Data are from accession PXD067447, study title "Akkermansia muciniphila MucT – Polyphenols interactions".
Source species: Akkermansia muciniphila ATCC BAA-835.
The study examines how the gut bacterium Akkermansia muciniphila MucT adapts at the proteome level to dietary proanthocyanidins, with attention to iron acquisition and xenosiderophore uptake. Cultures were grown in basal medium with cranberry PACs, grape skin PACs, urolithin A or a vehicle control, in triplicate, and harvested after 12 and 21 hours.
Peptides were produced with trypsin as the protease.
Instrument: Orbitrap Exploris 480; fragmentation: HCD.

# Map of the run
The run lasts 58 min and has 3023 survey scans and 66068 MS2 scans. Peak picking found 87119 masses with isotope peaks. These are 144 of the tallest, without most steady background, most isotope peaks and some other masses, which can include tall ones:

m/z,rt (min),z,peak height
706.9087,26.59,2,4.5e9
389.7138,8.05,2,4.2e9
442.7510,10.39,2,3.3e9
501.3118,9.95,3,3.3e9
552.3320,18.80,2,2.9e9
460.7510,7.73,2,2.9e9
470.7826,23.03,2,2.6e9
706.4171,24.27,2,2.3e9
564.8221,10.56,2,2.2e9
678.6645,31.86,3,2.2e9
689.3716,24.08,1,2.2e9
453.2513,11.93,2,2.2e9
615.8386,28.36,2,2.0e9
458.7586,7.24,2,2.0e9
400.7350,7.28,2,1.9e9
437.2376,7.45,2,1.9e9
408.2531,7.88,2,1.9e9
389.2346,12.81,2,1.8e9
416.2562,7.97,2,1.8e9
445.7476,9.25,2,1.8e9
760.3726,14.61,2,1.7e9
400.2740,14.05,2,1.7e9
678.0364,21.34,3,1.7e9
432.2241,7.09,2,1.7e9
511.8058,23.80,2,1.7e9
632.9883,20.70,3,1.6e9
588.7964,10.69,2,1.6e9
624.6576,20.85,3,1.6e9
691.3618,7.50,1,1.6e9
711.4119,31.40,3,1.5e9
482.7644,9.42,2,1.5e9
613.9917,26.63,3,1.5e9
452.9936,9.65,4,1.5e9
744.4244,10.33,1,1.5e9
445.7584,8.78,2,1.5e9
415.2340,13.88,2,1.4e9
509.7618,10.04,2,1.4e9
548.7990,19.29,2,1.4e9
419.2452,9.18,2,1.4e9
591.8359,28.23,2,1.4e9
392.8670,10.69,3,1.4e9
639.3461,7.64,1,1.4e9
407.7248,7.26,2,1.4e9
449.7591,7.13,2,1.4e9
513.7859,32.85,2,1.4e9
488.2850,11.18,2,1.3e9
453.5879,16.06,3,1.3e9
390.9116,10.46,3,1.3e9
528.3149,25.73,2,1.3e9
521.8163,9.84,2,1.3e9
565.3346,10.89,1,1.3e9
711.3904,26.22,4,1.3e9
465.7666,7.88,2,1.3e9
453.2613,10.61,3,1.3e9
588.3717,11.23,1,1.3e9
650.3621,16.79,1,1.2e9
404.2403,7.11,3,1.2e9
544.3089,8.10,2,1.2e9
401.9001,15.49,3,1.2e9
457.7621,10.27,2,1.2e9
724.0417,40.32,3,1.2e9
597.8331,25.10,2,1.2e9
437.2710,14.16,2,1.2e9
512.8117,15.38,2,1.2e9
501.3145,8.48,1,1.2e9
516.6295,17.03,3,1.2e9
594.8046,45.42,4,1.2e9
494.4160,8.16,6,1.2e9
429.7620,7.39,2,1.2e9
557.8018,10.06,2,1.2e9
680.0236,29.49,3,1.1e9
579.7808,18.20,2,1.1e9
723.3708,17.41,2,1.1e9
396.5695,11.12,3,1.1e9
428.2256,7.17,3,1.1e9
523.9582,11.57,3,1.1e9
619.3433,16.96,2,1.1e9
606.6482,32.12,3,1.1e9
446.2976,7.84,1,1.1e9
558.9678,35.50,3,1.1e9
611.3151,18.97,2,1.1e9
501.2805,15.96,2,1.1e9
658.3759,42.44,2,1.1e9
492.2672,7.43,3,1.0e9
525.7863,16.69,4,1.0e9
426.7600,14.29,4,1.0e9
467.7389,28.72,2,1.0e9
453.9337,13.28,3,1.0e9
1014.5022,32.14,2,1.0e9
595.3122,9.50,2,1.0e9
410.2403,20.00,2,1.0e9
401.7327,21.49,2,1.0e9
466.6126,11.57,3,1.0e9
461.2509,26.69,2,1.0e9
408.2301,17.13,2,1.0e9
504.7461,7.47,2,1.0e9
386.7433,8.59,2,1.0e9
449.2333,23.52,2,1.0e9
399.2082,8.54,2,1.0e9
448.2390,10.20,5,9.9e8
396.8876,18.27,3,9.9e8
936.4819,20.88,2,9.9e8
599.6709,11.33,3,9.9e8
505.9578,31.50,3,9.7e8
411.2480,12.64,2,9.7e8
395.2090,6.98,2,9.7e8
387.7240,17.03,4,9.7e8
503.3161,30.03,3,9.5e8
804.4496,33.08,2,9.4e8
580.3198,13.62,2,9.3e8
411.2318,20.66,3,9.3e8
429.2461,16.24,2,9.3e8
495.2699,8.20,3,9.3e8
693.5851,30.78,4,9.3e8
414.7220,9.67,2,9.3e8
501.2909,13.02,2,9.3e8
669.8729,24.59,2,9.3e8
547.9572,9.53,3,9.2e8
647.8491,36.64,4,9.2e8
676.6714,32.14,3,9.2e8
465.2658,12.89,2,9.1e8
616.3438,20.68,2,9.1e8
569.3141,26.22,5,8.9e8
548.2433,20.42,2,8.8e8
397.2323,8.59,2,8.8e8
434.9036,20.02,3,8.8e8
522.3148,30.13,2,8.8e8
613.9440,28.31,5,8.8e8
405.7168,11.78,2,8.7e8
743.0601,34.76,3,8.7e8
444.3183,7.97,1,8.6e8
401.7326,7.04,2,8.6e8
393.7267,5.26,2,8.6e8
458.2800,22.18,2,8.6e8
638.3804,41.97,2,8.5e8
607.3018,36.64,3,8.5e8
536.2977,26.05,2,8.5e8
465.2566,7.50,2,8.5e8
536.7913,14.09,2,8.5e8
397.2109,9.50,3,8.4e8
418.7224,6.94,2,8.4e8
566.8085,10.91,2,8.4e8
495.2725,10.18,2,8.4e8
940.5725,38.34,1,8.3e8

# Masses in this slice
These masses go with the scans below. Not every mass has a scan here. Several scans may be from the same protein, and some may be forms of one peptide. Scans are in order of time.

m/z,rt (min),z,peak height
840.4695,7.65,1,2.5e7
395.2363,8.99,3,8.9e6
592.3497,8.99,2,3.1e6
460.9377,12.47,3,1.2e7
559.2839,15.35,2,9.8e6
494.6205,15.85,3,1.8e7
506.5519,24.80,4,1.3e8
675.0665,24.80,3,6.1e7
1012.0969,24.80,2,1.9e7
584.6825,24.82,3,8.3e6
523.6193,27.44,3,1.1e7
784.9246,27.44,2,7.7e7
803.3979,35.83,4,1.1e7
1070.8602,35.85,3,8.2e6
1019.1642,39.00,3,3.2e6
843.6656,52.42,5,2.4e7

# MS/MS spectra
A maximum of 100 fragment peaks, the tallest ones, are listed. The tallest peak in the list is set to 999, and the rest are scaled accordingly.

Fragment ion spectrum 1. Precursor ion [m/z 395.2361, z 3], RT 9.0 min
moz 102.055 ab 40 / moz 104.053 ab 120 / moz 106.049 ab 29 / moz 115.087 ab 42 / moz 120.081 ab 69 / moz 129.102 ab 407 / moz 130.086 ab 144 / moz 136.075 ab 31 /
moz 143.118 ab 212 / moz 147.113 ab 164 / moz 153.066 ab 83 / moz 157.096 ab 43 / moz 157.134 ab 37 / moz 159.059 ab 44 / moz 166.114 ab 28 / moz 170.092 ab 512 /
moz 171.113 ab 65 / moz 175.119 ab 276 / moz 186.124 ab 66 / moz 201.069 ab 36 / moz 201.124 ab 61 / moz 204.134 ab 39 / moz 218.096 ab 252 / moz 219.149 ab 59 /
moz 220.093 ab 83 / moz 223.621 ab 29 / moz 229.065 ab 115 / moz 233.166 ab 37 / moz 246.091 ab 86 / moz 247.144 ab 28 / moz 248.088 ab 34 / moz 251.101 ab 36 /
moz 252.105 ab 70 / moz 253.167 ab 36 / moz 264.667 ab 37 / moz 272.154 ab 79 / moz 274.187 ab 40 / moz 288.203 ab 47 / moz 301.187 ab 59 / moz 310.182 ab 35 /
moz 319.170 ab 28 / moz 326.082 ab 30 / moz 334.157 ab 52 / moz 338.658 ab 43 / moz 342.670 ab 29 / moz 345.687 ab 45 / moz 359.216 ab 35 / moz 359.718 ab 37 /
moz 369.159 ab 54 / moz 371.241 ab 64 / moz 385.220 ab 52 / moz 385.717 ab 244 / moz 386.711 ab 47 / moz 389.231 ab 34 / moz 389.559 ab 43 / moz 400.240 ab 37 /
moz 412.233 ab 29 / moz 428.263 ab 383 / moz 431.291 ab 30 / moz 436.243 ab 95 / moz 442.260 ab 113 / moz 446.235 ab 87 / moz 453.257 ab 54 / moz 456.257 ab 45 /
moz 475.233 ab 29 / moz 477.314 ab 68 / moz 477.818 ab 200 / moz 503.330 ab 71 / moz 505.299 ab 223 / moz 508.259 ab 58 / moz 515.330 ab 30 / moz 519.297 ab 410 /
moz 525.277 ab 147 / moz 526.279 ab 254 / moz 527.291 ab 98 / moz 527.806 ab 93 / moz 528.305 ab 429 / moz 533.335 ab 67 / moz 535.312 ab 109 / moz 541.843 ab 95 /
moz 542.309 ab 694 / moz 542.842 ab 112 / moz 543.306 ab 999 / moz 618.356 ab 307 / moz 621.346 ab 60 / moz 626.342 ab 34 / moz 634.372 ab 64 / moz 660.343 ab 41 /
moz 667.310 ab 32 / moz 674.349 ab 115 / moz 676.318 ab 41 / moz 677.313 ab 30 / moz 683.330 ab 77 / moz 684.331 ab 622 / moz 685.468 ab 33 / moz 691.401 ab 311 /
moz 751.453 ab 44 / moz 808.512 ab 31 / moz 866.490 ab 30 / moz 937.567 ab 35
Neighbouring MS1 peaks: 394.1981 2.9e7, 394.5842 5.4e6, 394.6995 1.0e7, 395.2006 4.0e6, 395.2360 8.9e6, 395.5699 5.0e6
Fragment assignments: 147.11 (y1 +K), 204.13 (y2 +G), 301.19 (y3 +P), 400.24 (y8^2), 385.22 (b3 +LRD), 456.26 (b4 +A), 527.29 (b5 +A), 385.72 (b7^2 +SR), 442.26 (b8^2 +L), 519.30 (b10^2 +PG), 129.10 (y1-H2O), 130.09 (y1-NH3), 186.12 (y2-H2O), 253.17 (b2-NH3), 866.49 (b8-NH3), 428.26 (a4), 389.23 (precursor-H2O^3), 389.56 (precursor-NH3^3)
Plausible peptides:
  LRDAASRLPGK - 0.90
Source protein: Uracil-DNA glycosylase superfamily (Amuc_0211, B2UMA6)

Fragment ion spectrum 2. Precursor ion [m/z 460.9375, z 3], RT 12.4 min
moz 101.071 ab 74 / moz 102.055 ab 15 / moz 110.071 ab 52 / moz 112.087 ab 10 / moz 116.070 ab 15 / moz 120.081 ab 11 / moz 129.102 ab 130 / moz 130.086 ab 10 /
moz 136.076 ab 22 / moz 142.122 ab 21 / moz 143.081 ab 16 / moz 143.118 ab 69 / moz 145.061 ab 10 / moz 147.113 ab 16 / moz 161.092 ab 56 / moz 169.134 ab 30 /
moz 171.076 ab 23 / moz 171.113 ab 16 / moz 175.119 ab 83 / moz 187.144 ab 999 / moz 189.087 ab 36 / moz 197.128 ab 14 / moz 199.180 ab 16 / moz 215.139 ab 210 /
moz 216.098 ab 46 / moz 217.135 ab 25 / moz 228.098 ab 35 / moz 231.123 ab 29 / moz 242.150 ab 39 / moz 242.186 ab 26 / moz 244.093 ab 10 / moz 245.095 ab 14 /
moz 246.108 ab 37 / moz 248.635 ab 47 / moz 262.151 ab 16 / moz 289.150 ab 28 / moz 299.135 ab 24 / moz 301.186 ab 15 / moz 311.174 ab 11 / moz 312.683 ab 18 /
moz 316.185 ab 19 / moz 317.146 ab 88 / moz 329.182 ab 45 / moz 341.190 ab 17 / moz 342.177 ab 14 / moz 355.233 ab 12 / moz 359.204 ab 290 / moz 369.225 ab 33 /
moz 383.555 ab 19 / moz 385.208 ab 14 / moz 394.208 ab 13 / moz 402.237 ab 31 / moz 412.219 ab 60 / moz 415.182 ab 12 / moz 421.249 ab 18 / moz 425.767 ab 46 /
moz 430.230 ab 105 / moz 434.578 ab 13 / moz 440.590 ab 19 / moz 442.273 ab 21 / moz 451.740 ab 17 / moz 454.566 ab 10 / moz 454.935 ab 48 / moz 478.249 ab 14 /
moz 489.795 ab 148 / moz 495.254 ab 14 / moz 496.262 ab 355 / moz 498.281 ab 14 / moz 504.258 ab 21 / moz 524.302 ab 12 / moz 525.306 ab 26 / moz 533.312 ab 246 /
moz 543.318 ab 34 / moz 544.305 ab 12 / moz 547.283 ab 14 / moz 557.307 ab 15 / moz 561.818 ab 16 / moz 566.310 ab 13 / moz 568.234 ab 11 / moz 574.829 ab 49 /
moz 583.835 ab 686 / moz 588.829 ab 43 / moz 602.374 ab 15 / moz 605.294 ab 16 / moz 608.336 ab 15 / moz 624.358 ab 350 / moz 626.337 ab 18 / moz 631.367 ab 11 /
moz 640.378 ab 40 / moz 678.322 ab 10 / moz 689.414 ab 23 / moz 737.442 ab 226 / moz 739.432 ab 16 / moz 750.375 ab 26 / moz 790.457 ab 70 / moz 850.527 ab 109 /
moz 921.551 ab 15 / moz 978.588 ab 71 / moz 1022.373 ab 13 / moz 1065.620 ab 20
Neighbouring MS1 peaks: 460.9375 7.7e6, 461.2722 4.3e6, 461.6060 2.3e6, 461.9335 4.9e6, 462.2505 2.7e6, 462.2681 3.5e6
Fragment assignments: 175.12 (y1 +R), 262.15 (y2 +S), 359.20 (y3 +P), 496.26 (y4 +H), 248.64 (y4^2), 624.36 (y5 +K), 312.68 (y5^2), 737.44 (y6 +I), 369.23 (y6^2), 850.53 (y7 +L), 425.77 (y7^2), 978.59 (y9 +GA), 489.80 (y9^2), 1065.62 (y10 +S), 533.31 (y10^2), 583.84 (y11^2 +T), 640.38 (y12^2 +L), 215.14 (b2 +TL), 316.19 (b3 +T), 341.19 (y3-H2O), 342.18 (y3-NH3), 478.25 (y4-H2O), 524.30 (y10-H2O^2), 574.83 (y11-H2O^2), 631.37 (y12-H2O^2), 197.13 (b2-H2O), 385.21 (b4-H2O), 739.43 (b8-H2O), 187.14 (a2), 454.94 (precursor-H2O^3), 145.06 (internal SG), 161.09 (internal TS-CO), 171.08 (internal TS-H2O), 189.09 (internal TS), 216.10 (internal SGA), 228.10 (internal TSG-H2O), 242.15 (internal GAL), 242.19 (internal IK), 246.11 (internal TSG), 317.15 (internal TSGA), 329.18 (internal SGAL), 355.23 (internal GALI), 110.07 (imm(H)), 112.09 (imm(R-NH3))
Plausible peptides:
  TLTSGALIKHPSR - 0.99
Source protein: Chorismate binding-like protein (Amuc_1871, B2UN74)

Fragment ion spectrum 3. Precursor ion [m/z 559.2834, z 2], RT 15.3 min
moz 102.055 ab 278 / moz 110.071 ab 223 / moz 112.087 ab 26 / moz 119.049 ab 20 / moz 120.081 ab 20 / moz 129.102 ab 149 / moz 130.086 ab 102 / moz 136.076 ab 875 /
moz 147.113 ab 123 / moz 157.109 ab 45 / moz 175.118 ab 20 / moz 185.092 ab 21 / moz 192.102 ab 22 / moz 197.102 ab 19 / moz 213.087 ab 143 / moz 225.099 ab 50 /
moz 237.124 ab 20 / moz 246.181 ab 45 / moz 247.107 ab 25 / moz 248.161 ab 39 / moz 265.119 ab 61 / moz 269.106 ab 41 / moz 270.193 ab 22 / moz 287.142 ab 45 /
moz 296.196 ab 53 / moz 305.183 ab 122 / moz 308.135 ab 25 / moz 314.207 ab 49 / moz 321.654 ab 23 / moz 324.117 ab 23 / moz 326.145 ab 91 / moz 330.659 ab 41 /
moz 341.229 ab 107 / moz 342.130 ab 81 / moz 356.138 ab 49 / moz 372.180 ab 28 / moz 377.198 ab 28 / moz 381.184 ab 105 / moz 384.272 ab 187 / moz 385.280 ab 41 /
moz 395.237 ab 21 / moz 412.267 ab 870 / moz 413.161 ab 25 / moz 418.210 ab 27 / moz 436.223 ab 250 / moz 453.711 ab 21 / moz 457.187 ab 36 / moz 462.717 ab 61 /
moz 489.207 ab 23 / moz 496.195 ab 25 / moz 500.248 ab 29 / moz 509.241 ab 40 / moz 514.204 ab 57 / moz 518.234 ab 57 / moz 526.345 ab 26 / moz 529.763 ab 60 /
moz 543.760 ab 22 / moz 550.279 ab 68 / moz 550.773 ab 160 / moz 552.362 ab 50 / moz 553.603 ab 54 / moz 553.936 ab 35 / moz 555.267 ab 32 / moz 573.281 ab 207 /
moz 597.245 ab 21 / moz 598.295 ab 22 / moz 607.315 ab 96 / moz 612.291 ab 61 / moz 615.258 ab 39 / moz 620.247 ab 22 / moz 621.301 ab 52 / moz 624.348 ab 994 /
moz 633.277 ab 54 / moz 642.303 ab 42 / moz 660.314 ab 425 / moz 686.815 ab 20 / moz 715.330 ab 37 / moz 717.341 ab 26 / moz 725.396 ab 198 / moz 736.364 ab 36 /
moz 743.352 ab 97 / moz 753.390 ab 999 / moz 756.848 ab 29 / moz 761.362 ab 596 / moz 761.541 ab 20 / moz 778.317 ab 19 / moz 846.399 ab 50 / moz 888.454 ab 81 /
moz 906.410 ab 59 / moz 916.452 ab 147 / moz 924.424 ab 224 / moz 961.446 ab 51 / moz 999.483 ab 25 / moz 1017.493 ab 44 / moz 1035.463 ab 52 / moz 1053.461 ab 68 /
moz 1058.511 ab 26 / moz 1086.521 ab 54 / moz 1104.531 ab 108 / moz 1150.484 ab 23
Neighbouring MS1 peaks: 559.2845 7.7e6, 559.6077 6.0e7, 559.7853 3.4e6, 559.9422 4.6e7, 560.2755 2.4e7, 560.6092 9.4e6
Fragment assignments: 175.12 (y1 +R), 961.45 (y9), 846.40 (b8), 157.11 (y1-H2O), 550.28 (precursor-H2O^2), 550.77 (precursor-NH3^2), 102.06 (imm(E)), 112.09 (imm(R-NH3)), 120.08 (imm(F))
Plausible peptides:
  RPVEGFGCPR - 0.90
Source protein: Uracil-DNA glycosylase superfamily (Amuc_0211, B2UMA6)
Probable second peptide in the scan: RIAAPDEYTSHMGTK, charge 3, m/z 559.61; its peaks: 147.11 (y1), 248.16 (y2), 270.19 (b2), 305.18 (y3), 341.23 (b3), 412.27 (b4), 436.22 (y4), 573.28 (y5), 624.35 (b6), 660.31 (y6), 753.39 (b7), 761.36 (y7), 916.45 (b8), 924.42 (y8), 1053.46 (y9), 1104.53 (b10)

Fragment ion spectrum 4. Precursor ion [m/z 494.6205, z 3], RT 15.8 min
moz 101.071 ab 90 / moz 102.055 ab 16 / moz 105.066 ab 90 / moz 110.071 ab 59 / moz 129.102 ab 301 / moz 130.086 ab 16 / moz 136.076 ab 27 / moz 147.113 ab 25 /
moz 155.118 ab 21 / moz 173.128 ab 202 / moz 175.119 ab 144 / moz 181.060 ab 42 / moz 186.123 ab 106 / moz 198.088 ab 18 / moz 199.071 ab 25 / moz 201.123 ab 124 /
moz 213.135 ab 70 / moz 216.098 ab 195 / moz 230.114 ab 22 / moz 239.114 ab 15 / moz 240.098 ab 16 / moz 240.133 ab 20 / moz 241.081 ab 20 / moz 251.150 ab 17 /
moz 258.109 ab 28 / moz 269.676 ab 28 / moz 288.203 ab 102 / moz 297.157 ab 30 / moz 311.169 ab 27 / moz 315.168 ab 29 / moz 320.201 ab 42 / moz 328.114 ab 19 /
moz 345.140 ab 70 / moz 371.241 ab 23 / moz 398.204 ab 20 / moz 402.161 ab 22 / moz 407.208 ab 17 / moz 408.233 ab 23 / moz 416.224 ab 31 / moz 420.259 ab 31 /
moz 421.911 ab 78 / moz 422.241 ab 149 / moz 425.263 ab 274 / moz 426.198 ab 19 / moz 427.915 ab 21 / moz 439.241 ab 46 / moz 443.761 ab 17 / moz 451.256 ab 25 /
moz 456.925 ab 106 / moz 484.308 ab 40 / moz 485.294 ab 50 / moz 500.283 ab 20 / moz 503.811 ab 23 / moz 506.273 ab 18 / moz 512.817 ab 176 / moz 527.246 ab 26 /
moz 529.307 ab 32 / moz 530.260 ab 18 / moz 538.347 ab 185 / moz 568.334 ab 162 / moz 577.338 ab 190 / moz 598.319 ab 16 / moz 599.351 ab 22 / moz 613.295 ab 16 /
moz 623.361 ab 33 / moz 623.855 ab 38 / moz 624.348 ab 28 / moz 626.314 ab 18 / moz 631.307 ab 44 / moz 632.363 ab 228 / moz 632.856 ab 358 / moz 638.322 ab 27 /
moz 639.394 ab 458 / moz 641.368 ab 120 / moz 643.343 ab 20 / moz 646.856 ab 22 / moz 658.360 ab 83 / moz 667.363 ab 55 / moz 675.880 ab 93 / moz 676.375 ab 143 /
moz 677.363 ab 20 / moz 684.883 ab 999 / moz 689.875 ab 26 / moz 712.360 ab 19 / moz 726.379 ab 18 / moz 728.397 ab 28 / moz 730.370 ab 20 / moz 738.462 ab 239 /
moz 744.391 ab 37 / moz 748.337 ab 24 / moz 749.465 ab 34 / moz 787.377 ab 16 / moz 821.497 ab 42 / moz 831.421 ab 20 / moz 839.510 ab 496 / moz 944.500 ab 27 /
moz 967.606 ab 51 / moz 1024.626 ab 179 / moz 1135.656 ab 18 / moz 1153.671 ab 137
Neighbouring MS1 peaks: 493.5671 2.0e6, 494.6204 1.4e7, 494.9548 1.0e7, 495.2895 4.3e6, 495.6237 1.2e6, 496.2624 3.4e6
Fragment assignments: 175.12 (y1 +R), 288.20 (y2 +L), 425.26 (y3 +H), 213.14 (y3^2), 538.35 (y4 +L), 269.68 (y4^2), 639.39 (y5 +T), 320.20 (y5^2), 738.46 (y6 +V), 839.51 (y7 +T), 420.26 (y7^2), 967.61 (y8 +K), 484.31 (y8^2), 1024.63 (y9 +G), 512.82 (y9^2), 1153.67 (y10 +E), 577.34 (y10^2), 641.37 (y11^2 +Q), 427.92 (y11^3), 684.88 (y12^2 +S), 456.93 (y12^3), 201.12 (b2 +IS), 643.34 (b6), 744.39 (b7 +T), 944.50 (b9 +VT), 408.23 (y3-NH3), 821.50 (y7-H2O), 503.81 (y9-H2O^2), 1135.66 (y10-H2O), 568.33 (y10-H2O^2), 632.36 (y11-H2O^2), 632.86 (y11-NH3^2), 675.88 (y12-H2O^2), 676.38 (y12-NH3^2), 311.17 (b3-H2O), 626.31 (b6-NH3), 726.38 (b7-H2O), 173.13 (a2), 186.12 (internal GK), 198.09 (internal SQ-H2O), 216.10 (internal SQ), 230.11 (internal QE-CO), 240.10 (internal QE-H2O), 251.15 (internal LH), 258.11 (internal QE), 297.16 (internal EGK-H2O), 315.17 (internal EGK), 345.14 (internal SQE), 402.16 (internal SQEG), 101.07 (imm(Q)), 102.06 (imm(E)), 110.07 (imm(H))
Plausible peptides:
  ISQEGKTVTLHLR - 0.99
Source protein: Thiol:disulfide interchange protein-like protein (Amuc_0343, B2UMX6)

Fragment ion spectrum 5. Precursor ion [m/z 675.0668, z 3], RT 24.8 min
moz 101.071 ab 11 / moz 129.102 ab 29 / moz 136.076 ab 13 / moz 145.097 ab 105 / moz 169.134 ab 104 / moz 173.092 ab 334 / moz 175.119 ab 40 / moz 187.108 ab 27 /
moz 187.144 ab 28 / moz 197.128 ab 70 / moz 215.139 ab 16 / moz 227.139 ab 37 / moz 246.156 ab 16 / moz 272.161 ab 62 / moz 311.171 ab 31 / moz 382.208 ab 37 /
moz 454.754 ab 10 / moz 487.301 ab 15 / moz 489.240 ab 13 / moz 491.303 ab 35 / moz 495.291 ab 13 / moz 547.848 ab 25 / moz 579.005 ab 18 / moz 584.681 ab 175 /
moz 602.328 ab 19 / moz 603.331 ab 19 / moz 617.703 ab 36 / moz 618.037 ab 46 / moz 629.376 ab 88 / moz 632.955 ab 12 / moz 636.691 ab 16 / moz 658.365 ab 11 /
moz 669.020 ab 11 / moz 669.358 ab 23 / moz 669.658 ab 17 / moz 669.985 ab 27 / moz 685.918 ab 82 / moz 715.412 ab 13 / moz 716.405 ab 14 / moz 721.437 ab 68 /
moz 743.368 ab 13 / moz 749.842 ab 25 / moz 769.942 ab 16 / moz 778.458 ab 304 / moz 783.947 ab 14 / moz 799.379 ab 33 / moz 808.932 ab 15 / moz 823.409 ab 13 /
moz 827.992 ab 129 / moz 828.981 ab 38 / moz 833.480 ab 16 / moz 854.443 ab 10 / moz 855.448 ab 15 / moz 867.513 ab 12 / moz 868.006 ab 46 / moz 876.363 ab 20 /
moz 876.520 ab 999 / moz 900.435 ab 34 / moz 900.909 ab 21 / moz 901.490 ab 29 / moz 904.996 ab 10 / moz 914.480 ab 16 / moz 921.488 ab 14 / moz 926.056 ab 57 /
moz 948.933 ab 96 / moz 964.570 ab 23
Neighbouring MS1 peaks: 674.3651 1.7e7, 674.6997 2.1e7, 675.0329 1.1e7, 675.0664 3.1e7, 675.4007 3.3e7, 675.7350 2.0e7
Fragment assignments: 175.12 (y1 +R), 491.30 (y9^2), 547.85 (y10^2 +L), 629.38 (y11^2 +Y), 685.92 (y12^2 +L), 721.44 (y13^2 +A), 778.46 (y14^2 +N), 827.99 (y15^2 +V), 876.52 (y16^2 +P), 584.68 (y16^3), 926.06 (y17^2 +V), 617.70 (y17^3), 173.09 (b2 +TA), 272.16 (b3 +V), 867.51 (y8-NH3), 964.57 (y9-NH3), 769.94 (y14-NH3^2), 868.01 (y16-NH3^2), 145.10 (a2), 169.13 (internal VP-CO), 197.13 (internal VP), 311.17 (internal PVN), 382.21 (internal PVNA), 495.29 (internal PVNAL), 136.08 (imm(Y)), 618.04 (y17^3 13C)
Plausible peptides:
  TAVPVNALYLPGRKPAVTR - 0.99
Source protein: Thiol:disulfide interchange protein-like protein (Amuc_0343, B2UMX6)

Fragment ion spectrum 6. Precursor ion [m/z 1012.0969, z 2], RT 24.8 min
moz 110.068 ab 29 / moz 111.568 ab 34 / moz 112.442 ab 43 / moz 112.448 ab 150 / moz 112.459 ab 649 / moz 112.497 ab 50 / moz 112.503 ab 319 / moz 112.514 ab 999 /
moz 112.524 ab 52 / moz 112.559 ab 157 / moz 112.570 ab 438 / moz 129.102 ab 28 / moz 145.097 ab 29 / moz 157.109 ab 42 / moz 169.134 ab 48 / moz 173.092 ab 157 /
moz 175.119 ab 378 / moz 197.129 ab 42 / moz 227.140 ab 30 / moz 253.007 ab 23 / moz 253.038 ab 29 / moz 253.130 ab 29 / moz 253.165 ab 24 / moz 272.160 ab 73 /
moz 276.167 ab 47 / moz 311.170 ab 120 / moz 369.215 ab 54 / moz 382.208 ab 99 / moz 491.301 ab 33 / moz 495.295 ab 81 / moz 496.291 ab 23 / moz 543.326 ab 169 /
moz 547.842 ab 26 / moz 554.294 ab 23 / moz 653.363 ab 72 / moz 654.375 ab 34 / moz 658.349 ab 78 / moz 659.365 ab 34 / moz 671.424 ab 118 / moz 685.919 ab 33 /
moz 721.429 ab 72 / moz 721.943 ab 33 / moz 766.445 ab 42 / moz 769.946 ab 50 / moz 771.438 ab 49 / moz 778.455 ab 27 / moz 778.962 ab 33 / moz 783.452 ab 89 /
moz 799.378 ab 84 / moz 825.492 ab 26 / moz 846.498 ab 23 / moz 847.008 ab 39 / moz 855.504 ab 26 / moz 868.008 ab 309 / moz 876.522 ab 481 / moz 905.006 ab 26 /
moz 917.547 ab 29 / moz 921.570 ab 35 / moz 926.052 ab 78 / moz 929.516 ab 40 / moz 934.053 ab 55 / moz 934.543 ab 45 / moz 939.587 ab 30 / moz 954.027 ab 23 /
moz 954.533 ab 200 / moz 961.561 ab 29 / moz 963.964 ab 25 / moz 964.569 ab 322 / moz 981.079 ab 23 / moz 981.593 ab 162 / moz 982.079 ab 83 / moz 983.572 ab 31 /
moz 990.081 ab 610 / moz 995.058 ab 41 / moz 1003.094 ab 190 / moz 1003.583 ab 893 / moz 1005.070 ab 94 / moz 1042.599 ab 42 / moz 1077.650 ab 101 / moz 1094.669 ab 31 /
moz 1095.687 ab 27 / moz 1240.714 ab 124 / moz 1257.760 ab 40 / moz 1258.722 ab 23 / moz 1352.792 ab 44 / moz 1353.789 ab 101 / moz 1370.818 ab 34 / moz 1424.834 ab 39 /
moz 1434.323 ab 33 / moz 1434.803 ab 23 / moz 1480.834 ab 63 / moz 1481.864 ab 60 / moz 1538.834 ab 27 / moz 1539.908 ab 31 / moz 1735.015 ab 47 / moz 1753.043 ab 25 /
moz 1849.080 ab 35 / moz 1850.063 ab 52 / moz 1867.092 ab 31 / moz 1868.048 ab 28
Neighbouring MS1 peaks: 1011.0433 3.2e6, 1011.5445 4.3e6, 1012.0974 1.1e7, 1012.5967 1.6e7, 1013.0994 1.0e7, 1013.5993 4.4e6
Same neutral mass as scan 5, in a different charge state and at about the same time. Recurring here: scan 5's y1, y9^2, y10^2, y12^2, y13^2, y14^2, y16^2 and y17^2.
Fragment assignments: 175.12 (y1 +R), 276.17 (y2 +T), 543.33 (y5 +PAV), 671.42 (y6 +K), 981.59 (y9 +PGR), 491.30 (y9^2), 1094.67 (y10 +L), 547.84 (y10^2), 1257.76 (y11 +Y), 1370.82 (y12 +L), 685.92 (y12^2), 721.43 (y13^2 +A), 778.46 (y14^2 +N), 876.52 (y16^2 +PV), 926.05 (y17^2 +V), 961.56 (y18^2 +A), 173.09 (b2 +TA), 272.16 (b3 +V), 369.22 (b4 +P), 653.36 (b7 +VNA), 766.45 (b8 +L), 929.52 (b9 +Y), 1042.60 (b10 +L), 1352.79 (b13 +PGR), 1480.83 (b14 +K), 1849.08 (b18), 157.11 (y1-H2O), 964.57 (y9-NH3), 1077.65 (y10-NH3), 1240.71 (y11-NH3), 1353.79 (y12-NH3), 1424.83 (y13-NH3), 769.95 (y14-NH3^2), 1735.02 (y16-NH3), 868.01 (y16-NH3^2), 917.55 (y17-NH3^2), 145.10 (a2), 1003.09 (precursor-H2O^2), 1003.58 (precursor-NH3^2), 169.13 (internal VP-CO), 197.13 (internal VP), 311.17 (internal PVN), 382.21 (internal PVNA), 495.30 (internal PVNAL), 778.96 (y14^2 13C)
Plausible peptides:
  TAVPVNALYLPGRKPAVTR - 0.99
Source protein: Thiol:disulfide interchange protein-like protein (Amuc_0343, B2UMX6)

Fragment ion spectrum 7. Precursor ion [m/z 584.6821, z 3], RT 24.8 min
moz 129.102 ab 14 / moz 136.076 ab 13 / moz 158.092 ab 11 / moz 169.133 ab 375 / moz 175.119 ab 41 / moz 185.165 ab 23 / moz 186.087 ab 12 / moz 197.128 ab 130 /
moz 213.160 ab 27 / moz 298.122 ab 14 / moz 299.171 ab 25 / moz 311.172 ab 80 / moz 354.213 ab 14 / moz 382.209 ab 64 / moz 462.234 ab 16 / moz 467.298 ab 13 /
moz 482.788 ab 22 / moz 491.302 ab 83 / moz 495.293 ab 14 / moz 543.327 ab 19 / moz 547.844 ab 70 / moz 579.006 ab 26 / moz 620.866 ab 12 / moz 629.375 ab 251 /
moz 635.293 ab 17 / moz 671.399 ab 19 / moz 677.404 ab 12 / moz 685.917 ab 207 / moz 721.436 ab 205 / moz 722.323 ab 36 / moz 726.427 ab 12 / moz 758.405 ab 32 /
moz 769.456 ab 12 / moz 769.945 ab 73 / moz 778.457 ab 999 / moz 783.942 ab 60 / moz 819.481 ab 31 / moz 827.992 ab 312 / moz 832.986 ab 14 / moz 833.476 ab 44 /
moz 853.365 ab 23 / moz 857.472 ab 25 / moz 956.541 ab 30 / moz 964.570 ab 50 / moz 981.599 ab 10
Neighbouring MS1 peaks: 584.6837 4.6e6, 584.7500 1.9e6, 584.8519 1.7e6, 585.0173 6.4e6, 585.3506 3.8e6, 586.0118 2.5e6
Against scan 5, this peptide measures about 271.15 Da lighter. The two peak together, so the shorter may have broken off the longer in the ion source. The peaks in common include scan 5's y1, y9^2, y10^2, y11^2, y12^2, y13^2, y14^2 and y15^2.
Fragment assignments: 175.12 (y1 +R), 543.33 (y5), 981.60 (y9), 491.30 (y9^2), 547.84 (y10^2 +L), 629.38 (y11^2 +Y), 685.92 (y12^2 +L), 721.44 (y13^2 +A), 778.46 (y14^2 +N), 827.99 (y15^2 +V), 197.13 (b2 +PV), 311.17 (b3 +N), 382.21 (b4 +A), 495.29 (b5 +L), 158.09 (y1-NH3), 964.57 (y9-NH3), 482.79 (y9-NH3^2), 620.87 (y11-NH3^2), 677.40 (y12-NH3^2), 769.46 (y14-H2O^2), 769.95 (y14-NH3^2), 819.48 (y15-NH3^2), 169.13 (a2), 354.21 (a4), 467.30 (a5), 579.01 (precursor-NH3^3), 186.09 (internal NA), 299.17 (internal NAL), 462.23 (internal NALY), 136.08 (imm(Y))
Plausible peptides:
  PVNALYLPGRKPAVTR - 0.99
Source protein: Thiol:disulfide interchange protein-like protein (Amuc_0343, B2UMX6)

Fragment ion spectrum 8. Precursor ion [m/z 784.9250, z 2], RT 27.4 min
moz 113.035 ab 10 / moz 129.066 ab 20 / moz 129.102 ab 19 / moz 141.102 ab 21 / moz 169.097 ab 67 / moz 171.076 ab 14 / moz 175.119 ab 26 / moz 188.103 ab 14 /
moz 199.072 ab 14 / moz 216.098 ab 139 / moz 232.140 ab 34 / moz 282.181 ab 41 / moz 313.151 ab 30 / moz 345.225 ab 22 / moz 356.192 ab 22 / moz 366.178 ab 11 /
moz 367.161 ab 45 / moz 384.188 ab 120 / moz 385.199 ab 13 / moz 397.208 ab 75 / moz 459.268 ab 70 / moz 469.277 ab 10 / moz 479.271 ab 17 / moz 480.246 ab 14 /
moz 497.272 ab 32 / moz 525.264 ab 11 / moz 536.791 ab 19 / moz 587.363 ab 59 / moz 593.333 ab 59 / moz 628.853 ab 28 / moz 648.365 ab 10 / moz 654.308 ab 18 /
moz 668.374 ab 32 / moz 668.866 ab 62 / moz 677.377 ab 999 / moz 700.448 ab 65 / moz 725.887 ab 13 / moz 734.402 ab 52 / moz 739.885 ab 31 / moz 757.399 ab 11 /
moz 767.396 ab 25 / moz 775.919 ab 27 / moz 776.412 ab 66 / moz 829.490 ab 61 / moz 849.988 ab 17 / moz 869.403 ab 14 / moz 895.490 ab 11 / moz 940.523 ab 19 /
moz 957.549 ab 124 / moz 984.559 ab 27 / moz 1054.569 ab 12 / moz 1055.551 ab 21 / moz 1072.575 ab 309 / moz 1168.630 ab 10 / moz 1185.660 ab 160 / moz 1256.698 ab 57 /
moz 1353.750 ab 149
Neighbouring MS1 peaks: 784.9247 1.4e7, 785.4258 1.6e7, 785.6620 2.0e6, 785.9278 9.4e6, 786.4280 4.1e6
Fragment assignments: 175.12 (y1 +R), 232.14 (y2 +G), 345.23 (y3 +L), 459.27 (y4 +N), 587.36 (y5 +K), 700.45 (y6 +L), 829.49 (y7 +E), 957.55 (y8 +Q), 1072.58 (y9 +D), 536.79 (y9^2), 1185.66 (y10 +I), 593.33 (y10^2), 1256.70 (y11 +A), 628.85 (y11^2), 1353.75 (y12 +P), 677.38 (y12^2), 734.40 (y13^2 +N), 216.10 (b2 +TN), 313.15 (b3 +P), 384.19 (b4 +A), 497.27 (b5 +I), 869.40 (b8 +DQE), 940.52 (y8-NH3), 1054.57 (y9-H2O), 1055.55 (y9-NH3), 1168.63 (y10-NH3), 668.37 (y12-H2O^2), 668.87 (y12-NH3^2), 725.89 (y13-NH3^2), 199.07 (b2-NH3), 366.18 (b4-H2O), 367.16 (b4-NH3), 480.25 (b5-NH3), 188.10 (a2), 356.19 (a4), 469.28 (a5), 775.92 (precursor-H2O^2), 776.41 (precursor-NH3^2), 141.10 (internal PA-CO), 169.10 (internal PA), 282.18 (internal PAI), 397.21 (internal PAID), 525.26 (internal PAIDQ), 654.31 (internal PAIDQE)
Plausible peptides:
  TNPAIDQELKNLGR - 0.99
Source protein: Thiol:disulfide interchange protein-like protein (Amuc_0343, B2UMX6)

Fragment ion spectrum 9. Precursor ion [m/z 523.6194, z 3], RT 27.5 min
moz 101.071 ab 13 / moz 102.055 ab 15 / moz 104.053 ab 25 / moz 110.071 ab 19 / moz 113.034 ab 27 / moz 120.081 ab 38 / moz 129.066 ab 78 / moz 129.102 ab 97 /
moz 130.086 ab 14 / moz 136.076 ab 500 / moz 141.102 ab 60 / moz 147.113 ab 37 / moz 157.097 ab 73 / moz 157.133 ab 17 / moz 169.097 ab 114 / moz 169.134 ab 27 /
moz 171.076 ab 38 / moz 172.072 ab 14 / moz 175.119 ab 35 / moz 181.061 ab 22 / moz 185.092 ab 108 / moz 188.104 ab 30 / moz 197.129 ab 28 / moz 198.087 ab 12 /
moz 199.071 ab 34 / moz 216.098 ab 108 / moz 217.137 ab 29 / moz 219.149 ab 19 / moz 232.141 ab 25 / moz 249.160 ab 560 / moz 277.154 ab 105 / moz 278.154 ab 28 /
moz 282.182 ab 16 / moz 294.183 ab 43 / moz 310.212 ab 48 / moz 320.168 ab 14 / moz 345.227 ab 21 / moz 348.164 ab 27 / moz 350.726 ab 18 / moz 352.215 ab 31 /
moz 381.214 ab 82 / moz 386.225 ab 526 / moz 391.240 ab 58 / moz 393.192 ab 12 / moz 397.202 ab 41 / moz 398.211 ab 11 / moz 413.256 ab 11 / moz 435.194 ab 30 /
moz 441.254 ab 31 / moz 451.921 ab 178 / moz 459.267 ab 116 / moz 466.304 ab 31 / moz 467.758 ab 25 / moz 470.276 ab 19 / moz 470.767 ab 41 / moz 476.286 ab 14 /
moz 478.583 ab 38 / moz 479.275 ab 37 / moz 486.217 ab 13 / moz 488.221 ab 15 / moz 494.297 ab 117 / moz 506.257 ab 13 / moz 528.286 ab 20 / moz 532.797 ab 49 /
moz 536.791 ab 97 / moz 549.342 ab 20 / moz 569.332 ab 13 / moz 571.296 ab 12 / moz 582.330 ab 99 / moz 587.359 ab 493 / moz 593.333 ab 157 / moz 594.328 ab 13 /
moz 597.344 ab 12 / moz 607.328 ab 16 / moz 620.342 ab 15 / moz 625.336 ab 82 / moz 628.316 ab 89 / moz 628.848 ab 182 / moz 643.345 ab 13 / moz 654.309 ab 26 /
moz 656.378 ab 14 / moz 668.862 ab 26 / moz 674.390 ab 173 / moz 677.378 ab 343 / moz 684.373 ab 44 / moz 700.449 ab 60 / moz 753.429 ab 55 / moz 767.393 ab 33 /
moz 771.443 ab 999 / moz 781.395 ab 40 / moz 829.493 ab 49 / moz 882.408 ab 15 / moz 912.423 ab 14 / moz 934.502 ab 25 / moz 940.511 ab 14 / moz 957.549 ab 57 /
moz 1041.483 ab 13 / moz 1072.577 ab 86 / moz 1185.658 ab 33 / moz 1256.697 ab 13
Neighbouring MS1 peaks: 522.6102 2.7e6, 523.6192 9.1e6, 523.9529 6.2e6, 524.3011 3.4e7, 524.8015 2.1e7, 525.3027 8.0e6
Same neutral mass as scan 8, in a different charge state and at about the same time. Shared peaks include that scan's y8, y9, y9^2, y10, y10^2, y11, y11^2 and y12^2.
Fragment assignments: 175.12 (y1 +R), 232.14 (y2 +G), 345.23 (y3 +L), 459.27 (y4 +N), 587.36 (y5 +K), 294.18 (y5^2), 700.45 (y6 +L), 350.73 (y6^2), 829.49 (y7 +E), 957.55 (y8 +Q), 479.28 (y8^2), 1072.58 (y9 +D), 536.79 (y9^2), 1185.66 (y10 +I), 593.33 (y10^2), 1256.70 (y11 +A), 628.85 (y11^2), 677.38 (y12^2 +P), 451.92 (y12^3), 216.10 (b2 +TN), 441.25 (y4-H2O), 940.51 (y8-NH3), 470.28 (y8-H2O^2), 470.77 (y8-NH3^2), 620.34 (y11-NH3^2), 668.86 (y12-NH3^2), 198.09 (b2-H2O), 199.07 (b2-NH3), 188.10 (a2), 282.18 (internal PAI), 486.22 (internal IDQE), 654.31 (internal PAIDQE), 101.07 (imm(Q)), 102.06 (imm(E))
Plausible peptides:
  TNPAIDQELKNLGR - 0.99
Source protein: Thiol:disulfide interchange protein-like protein (Amuc_0343, B2UMX6)
Probable second peptide in the scan: LYPSPVLMK, charge 2, m/z 524.30; its peaks: 147.11 (y1), 277.15 (b2), 278.15 (y2), 391.24 (y3), 674.39 (y6), 771.44 (y7), 934.50 (y8)

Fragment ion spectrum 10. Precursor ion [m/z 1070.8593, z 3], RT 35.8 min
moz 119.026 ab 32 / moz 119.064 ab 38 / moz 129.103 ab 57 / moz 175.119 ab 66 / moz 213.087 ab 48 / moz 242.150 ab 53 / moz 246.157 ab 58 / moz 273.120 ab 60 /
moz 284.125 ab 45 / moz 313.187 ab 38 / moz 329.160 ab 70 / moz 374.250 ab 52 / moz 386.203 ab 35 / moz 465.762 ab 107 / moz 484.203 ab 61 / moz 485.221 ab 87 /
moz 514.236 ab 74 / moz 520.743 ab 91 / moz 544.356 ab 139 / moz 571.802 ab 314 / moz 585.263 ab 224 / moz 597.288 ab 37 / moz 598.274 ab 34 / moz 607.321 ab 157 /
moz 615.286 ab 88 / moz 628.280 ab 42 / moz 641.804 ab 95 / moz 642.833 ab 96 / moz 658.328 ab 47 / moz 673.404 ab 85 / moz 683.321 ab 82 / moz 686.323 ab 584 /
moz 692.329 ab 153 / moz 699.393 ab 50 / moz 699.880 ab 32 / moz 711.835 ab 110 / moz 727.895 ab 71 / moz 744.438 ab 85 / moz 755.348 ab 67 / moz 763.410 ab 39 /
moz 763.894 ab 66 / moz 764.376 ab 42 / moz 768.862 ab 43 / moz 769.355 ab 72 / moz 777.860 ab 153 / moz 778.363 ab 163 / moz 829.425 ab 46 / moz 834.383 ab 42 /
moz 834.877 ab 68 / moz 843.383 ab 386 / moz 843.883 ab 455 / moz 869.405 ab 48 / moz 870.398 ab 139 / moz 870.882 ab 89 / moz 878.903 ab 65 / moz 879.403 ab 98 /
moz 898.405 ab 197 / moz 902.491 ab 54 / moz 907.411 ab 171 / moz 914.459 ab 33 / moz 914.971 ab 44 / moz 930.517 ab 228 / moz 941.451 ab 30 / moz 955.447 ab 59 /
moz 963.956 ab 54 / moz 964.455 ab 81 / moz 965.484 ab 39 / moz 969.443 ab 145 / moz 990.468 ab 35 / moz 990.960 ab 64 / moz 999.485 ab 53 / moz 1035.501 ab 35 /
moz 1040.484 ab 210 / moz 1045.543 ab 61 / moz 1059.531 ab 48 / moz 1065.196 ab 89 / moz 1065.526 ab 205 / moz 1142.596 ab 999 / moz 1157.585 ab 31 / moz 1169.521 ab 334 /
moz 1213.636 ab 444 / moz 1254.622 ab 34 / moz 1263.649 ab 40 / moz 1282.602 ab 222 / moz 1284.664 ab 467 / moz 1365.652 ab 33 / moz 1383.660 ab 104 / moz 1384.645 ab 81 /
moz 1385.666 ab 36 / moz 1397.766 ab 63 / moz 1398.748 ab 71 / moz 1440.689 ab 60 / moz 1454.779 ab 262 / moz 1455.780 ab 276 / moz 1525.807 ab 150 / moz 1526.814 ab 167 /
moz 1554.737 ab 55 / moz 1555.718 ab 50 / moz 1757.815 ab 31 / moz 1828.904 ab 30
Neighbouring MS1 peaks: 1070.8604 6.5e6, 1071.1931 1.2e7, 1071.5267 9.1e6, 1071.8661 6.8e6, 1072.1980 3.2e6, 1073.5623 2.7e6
Fragment assignments: 175.12 (y1 +R), 246.16 (y2 +A), 374.25 (y3 +K), 544.36 (y5 +GL), 673.40 (y6 +E), 744.44 (y7 +A), 930.52 (y8 +W), 465.76 (y8^2), 1045.54 (y9 +D), 1142.60 (y10 +P), 571.80 (y10^2), 1213.64 (y11 +A), 607.32 (y11^2), 1284.66 (y12 +A), 642.83 (y12^2), 1397.77 (y13 +L), 1454.78 (y14 +G), 727.90 (y14^2), 1525.81 (y15 +A), 763.41 (y15^2), 914.46 (y18^2 +GNM), 329.16 (b3 +RGD), 514.24 (b5 +GQ), 615.29 (b6 +T), 686.32 (b7 +A), 898.41 (b9 +PD), 969.44 (b10 +A), 485.22 (b10^2), 1040.48 (b11 +A), 520.74 (b11^2), 1169.52 (b12 +E), 585.26 (b12^2), 1282.60 (b13 +L), 641.80 (b13^2), 1383.66 (b14 +T), 692.33 (b14^2), 1440.69 (b15 +G), 1554.74 (b16 +N), 777.86 (b16^2), 843.38 (b17^2 +M), 878.90 (b18^2 +A), 907.41 (b19^2 +G), 963.96 (b20^2 +L), 999.49 (b21^2 +A), 1254.62 (y25-NH3^2), 1365.65 (b14-H2O), 683.32 (b14-H2O^2), 711.84 (b15-H2O^2), 768.86 (b16-H2O^2), 769.36 (b16-NH3^2), 834.38 (b17-H2O^2), 834.88 (b17-NH3^2), 870.40 (b18-NH3^2), 955.45 (b20-NH3^2), 990.47 (b21-H2O^2), 990.96 (b21-NH3^2), 658.33 (a7), 941.45 (a10), 1065.20 (precursor-NH3^3), 213.09 (internal PD), 242.15 (internal AGL), 273.12 (internal TGN), 284.13 (internal APD), 313.19 (internal AGLA), 386.20 (internal LTGN), 484.20 (internal PDAAE), 597.29 (internal PDAAEL), 778.36 (b16^2 13C), 843.88 (b17^2 13C), 879.40 (b18^2 13C), 964.46 (b20^2 13C), 1065.53 (precursor-NH3^3 13C), 1455.78 (y14 13C), 1526.81 (y15 13C)
Plausible peptides:
  RGDGQTAPDAAELTGNMAGLAAPDWAEGLKAR - 0.99
Source protein: Thiol:disulfide interchange protein-like protein (Amuc_0343, B2UMX6)

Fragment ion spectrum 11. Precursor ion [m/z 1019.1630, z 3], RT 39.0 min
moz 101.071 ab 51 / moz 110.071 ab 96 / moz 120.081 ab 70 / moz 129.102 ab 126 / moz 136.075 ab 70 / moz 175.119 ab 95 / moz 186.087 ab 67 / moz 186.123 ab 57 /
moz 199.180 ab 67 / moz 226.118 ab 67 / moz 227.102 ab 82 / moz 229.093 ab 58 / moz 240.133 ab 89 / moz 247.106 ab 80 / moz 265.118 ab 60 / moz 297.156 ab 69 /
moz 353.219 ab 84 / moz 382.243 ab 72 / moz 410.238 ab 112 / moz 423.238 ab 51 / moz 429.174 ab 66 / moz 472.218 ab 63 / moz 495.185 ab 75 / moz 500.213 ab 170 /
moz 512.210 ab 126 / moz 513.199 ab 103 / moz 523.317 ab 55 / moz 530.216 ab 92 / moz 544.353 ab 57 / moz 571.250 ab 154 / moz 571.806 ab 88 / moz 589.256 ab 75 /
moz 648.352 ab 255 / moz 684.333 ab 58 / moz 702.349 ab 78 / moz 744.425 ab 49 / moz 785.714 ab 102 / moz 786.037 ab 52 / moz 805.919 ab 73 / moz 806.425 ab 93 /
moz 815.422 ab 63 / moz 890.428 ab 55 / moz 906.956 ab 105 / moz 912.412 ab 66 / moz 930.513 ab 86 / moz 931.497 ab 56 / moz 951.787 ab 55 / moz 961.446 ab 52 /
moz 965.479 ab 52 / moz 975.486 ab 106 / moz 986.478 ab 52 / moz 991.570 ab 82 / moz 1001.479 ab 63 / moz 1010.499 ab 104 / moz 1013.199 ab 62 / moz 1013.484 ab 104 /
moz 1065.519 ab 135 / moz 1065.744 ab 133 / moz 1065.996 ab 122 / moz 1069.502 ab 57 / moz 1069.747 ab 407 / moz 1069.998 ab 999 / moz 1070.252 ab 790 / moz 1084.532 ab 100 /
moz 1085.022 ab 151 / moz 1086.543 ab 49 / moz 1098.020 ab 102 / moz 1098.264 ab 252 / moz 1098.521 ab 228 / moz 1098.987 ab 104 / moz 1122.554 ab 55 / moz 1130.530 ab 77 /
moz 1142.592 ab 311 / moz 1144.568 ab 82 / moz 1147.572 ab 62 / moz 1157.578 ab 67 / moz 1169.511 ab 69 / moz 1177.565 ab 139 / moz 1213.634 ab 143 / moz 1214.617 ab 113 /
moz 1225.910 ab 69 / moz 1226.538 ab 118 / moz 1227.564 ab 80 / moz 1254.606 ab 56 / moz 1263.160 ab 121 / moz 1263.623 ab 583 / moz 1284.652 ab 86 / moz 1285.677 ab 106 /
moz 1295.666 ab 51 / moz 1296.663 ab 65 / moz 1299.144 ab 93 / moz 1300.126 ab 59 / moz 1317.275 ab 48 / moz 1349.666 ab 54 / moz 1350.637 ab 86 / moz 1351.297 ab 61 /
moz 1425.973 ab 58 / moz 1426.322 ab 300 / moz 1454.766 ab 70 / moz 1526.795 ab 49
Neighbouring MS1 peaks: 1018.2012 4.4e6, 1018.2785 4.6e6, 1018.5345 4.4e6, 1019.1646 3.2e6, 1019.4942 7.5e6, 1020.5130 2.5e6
Against scan 10, this peptide measures about 155.09 Da lighter. The peaks in common include scan 10's y5, y7, y8, y10, y10^2, y11, y12 and y14.
Fragment assignments: 175.12 (y1 +R), 544.35 (y5), 744.43 (y7 +AE), 930.51 (y8 +W), 1142.59 (y10 +PD), 571.81 (y10^2), 1213.63 (y11 +A), 1284.65 (y12 +A), 1454.77 (y14 +GL), 965.48 (y19^2), 1086.54 (y21^2 +EL), 1157.58 (y23^2 +AA), 1263.62 (y25^2 +PD), 1299.14 (y26^2 +A), 1349.67 (y27^2 +T), 530.22 (b6), 1227.56 (b13), 1254.61 (y25-H2O^2), 512.21 (b6-H2O), 513.20 (b6-NH3), 1013.48 (precursor-NH3^3), 240.13 (internal AAP), 353.22 (internal LAAP), 101.07 (imm(Q))
Plausible peptides:
  GDGQTAPDAAELTGN(+0.98)MAGLAAPDWAEGLKAR - 0.70
Source protein: Thiol:disulfide interchange protein-like protein (Amuc_0343, B2UMX6), if the peptide is right

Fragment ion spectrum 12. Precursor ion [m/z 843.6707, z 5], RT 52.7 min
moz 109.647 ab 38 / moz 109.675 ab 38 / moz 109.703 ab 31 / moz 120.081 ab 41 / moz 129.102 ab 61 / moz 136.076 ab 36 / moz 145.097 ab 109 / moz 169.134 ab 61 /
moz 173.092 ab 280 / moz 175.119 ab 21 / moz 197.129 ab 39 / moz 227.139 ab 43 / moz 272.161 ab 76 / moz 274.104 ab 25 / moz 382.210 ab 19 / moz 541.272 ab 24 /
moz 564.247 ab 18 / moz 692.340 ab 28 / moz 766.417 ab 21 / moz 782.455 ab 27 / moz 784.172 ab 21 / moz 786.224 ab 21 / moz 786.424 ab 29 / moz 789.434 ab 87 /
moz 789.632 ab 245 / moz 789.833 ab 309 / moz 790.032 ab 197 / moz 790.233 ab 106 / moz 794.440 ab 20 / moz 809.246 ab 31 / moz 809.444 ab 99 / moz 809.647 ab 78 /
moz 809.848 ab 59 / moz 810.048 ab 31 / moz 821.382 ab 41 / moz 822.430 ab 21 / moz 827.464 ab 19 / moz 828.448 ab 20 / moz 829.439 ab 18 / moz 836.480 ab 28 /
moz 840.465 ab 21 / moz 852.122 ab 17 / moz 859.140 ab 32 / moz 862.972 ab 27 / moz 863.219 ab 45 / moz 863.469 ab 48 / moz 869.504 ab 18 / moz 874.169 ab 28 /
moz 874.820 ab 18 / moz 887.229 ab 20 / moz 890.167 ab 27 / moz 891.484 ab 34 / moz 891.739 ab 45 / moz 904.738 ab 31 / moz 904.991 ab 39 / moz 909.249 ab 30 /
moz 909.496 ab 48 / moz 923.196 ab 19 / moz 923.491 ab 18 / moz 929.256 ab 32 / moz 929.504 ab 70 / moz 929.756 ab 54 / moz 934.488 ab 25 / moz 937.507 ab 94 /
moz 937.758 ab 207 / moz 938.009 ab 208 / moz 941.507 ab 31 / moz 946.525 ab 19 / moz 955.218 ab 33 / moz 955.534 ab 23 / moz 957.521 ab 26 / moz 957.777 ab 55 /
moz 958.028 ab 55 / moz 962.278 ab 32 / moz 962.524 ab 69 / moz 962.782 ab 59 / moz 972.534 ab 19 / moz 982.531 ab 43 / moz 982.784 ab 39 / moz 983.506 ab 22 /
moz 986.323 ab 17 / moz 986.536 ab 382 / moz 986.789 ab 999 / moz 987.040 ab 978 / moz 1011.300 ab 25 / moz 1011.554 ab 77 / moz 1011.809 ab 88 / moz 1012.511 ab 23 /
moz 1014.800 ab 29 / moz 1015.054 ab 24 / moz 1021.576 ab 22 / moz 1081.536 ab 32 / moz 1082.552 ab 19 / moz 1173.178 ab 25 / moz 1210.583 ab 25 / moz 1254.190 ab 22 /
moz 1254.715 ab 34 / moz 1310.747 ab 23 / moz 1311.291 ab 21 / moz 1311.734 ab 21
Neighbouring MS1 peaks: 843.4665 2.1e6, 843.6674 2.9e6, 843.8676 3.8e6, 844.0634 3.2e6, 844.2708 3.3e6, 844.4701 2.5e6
Against scan 6, the neutral mass is about 2191.14 Da heavier. Recurring here: scan 6's b2, b3, b9 and y1.
Fragment assignments: 175.12 (y1 +R), 564.25 (y4 +EME), 692.34 (y5 +K), 821.38 (y6 +E), 1081.54 (y8 +FL), 541.27 (y8^2), 1210.58 (y9 +E), 789.43 (y34^5), 809.25 (y35^5 +V), 173.09 (b2 +TA), 272.16 (b3 +V), 929.50 (b9), 145.10 (a2), 120.08 (imm(F)), 136.08 (imm(Y)), 789.63 (y34^5 13C), 789.83 (y34^5 13C2), 790.03 (y34^5 13C3), 809.44 (y35^5 13C), 809.65 (y35^5 13C2), 809.85 (y35^5 13C3)
Plausible peptides:
  TAVPVNALYLPGRKPAVTRELLSPAYLLEFLEKEMER - 0.90
Source protein: Thiol:disulfide interchange protein-like protein (Amuc_0343, B2UMX6)

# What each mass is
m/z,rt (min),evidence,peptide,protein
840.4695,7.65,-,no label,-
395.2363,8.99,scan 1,LRDAASRLPGK,Uracil-DNA glycosylase superfamily (B2UMA6)
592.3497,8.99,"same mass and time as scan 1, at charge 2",LRDAASRLPGK,Uracil-DNA glycosylase superfamily (B2UMA6)
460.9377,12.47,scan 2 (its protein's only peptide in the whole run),TLTSGALIKHPSR,Chorismate binding-like protein (B2UN74) (rests on one peptide)
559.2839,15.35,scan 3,RPVEGFGCPR,Uracil-DNA glycosylase superfamily (B2UMA6)
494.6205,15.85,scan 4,ISQEGKTVTLHLR,Thiol:disulfide interchange protein-like protein (B2UMX6)
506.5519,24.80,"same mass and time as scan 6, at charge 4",TAVPVNALYLPGRKPAVTR,Thiol:disulfide interchange protein-like protein (B2UMX6)
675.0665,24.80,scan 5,TAVPVNALYLPGRKPAVTR,Thiol:disulfide interchange protein-like protein (B2UMX6)
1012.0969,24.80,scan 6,TAVPVNALYLPGRKPAVTR,Thiol:disulfide interchange protein-like protein (B2UMX6)
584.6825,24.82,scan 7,PVNALYLPGRKPAVTR,Thiol:disulfide interchange protein-like protein (B2UMX6)
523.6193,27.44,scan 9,TNPAIDQELKNLGR,Thiol:disulfide interchange protein-like protein (B2UMX6)
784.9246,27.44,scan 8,TNPAIDQELKNLGR,Thiol:disulfide interchange protein-like protein (B2UMX6)
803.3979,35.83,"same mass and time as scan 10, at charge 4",RGDGQTAPDAAELTGNMAGLAAPDWAEGLKAR,Thiol:disulfide interchange protein-like protein (B2UMX6)
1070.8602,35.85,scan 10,RGDGQTAPDAAELTGNMAGLAAPDWAEGLKAR,Thiol:disulfide interchange protein-like protein (B2UMX6)
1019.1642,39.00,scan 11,GDGQTAPDAAELTGN(+0.98)MAGLAAPDWAEGLKAR (uncertain),"Thiol:disulfide interchange protein-like protein (B2UMX6), if the peptide is right"
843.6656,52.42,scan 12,TAVPVNALYLPGRKPAVTRELLSPAYLLEFLEKEMER,Thiol:disulfide interchange protein-like protein (B2UMX6)

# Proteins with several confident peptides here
- Scans 1 and 3: 2 peptides of Uracil-DNA glycosylase superfamily (Amuc_0211, B2UMA6). These scans cover residues 101-110 and 198-208 of its 243 residues.
- Scans 4, 5, 6, 7, 8, 9, 10 and 12: 6 peptides of Thiol:disulfide interchange protein-like protein (Amuc_0343, B2UMX6). These scans cover residues 172-216 and 726-776 of its 776 residues. Scan 11 may belong here too.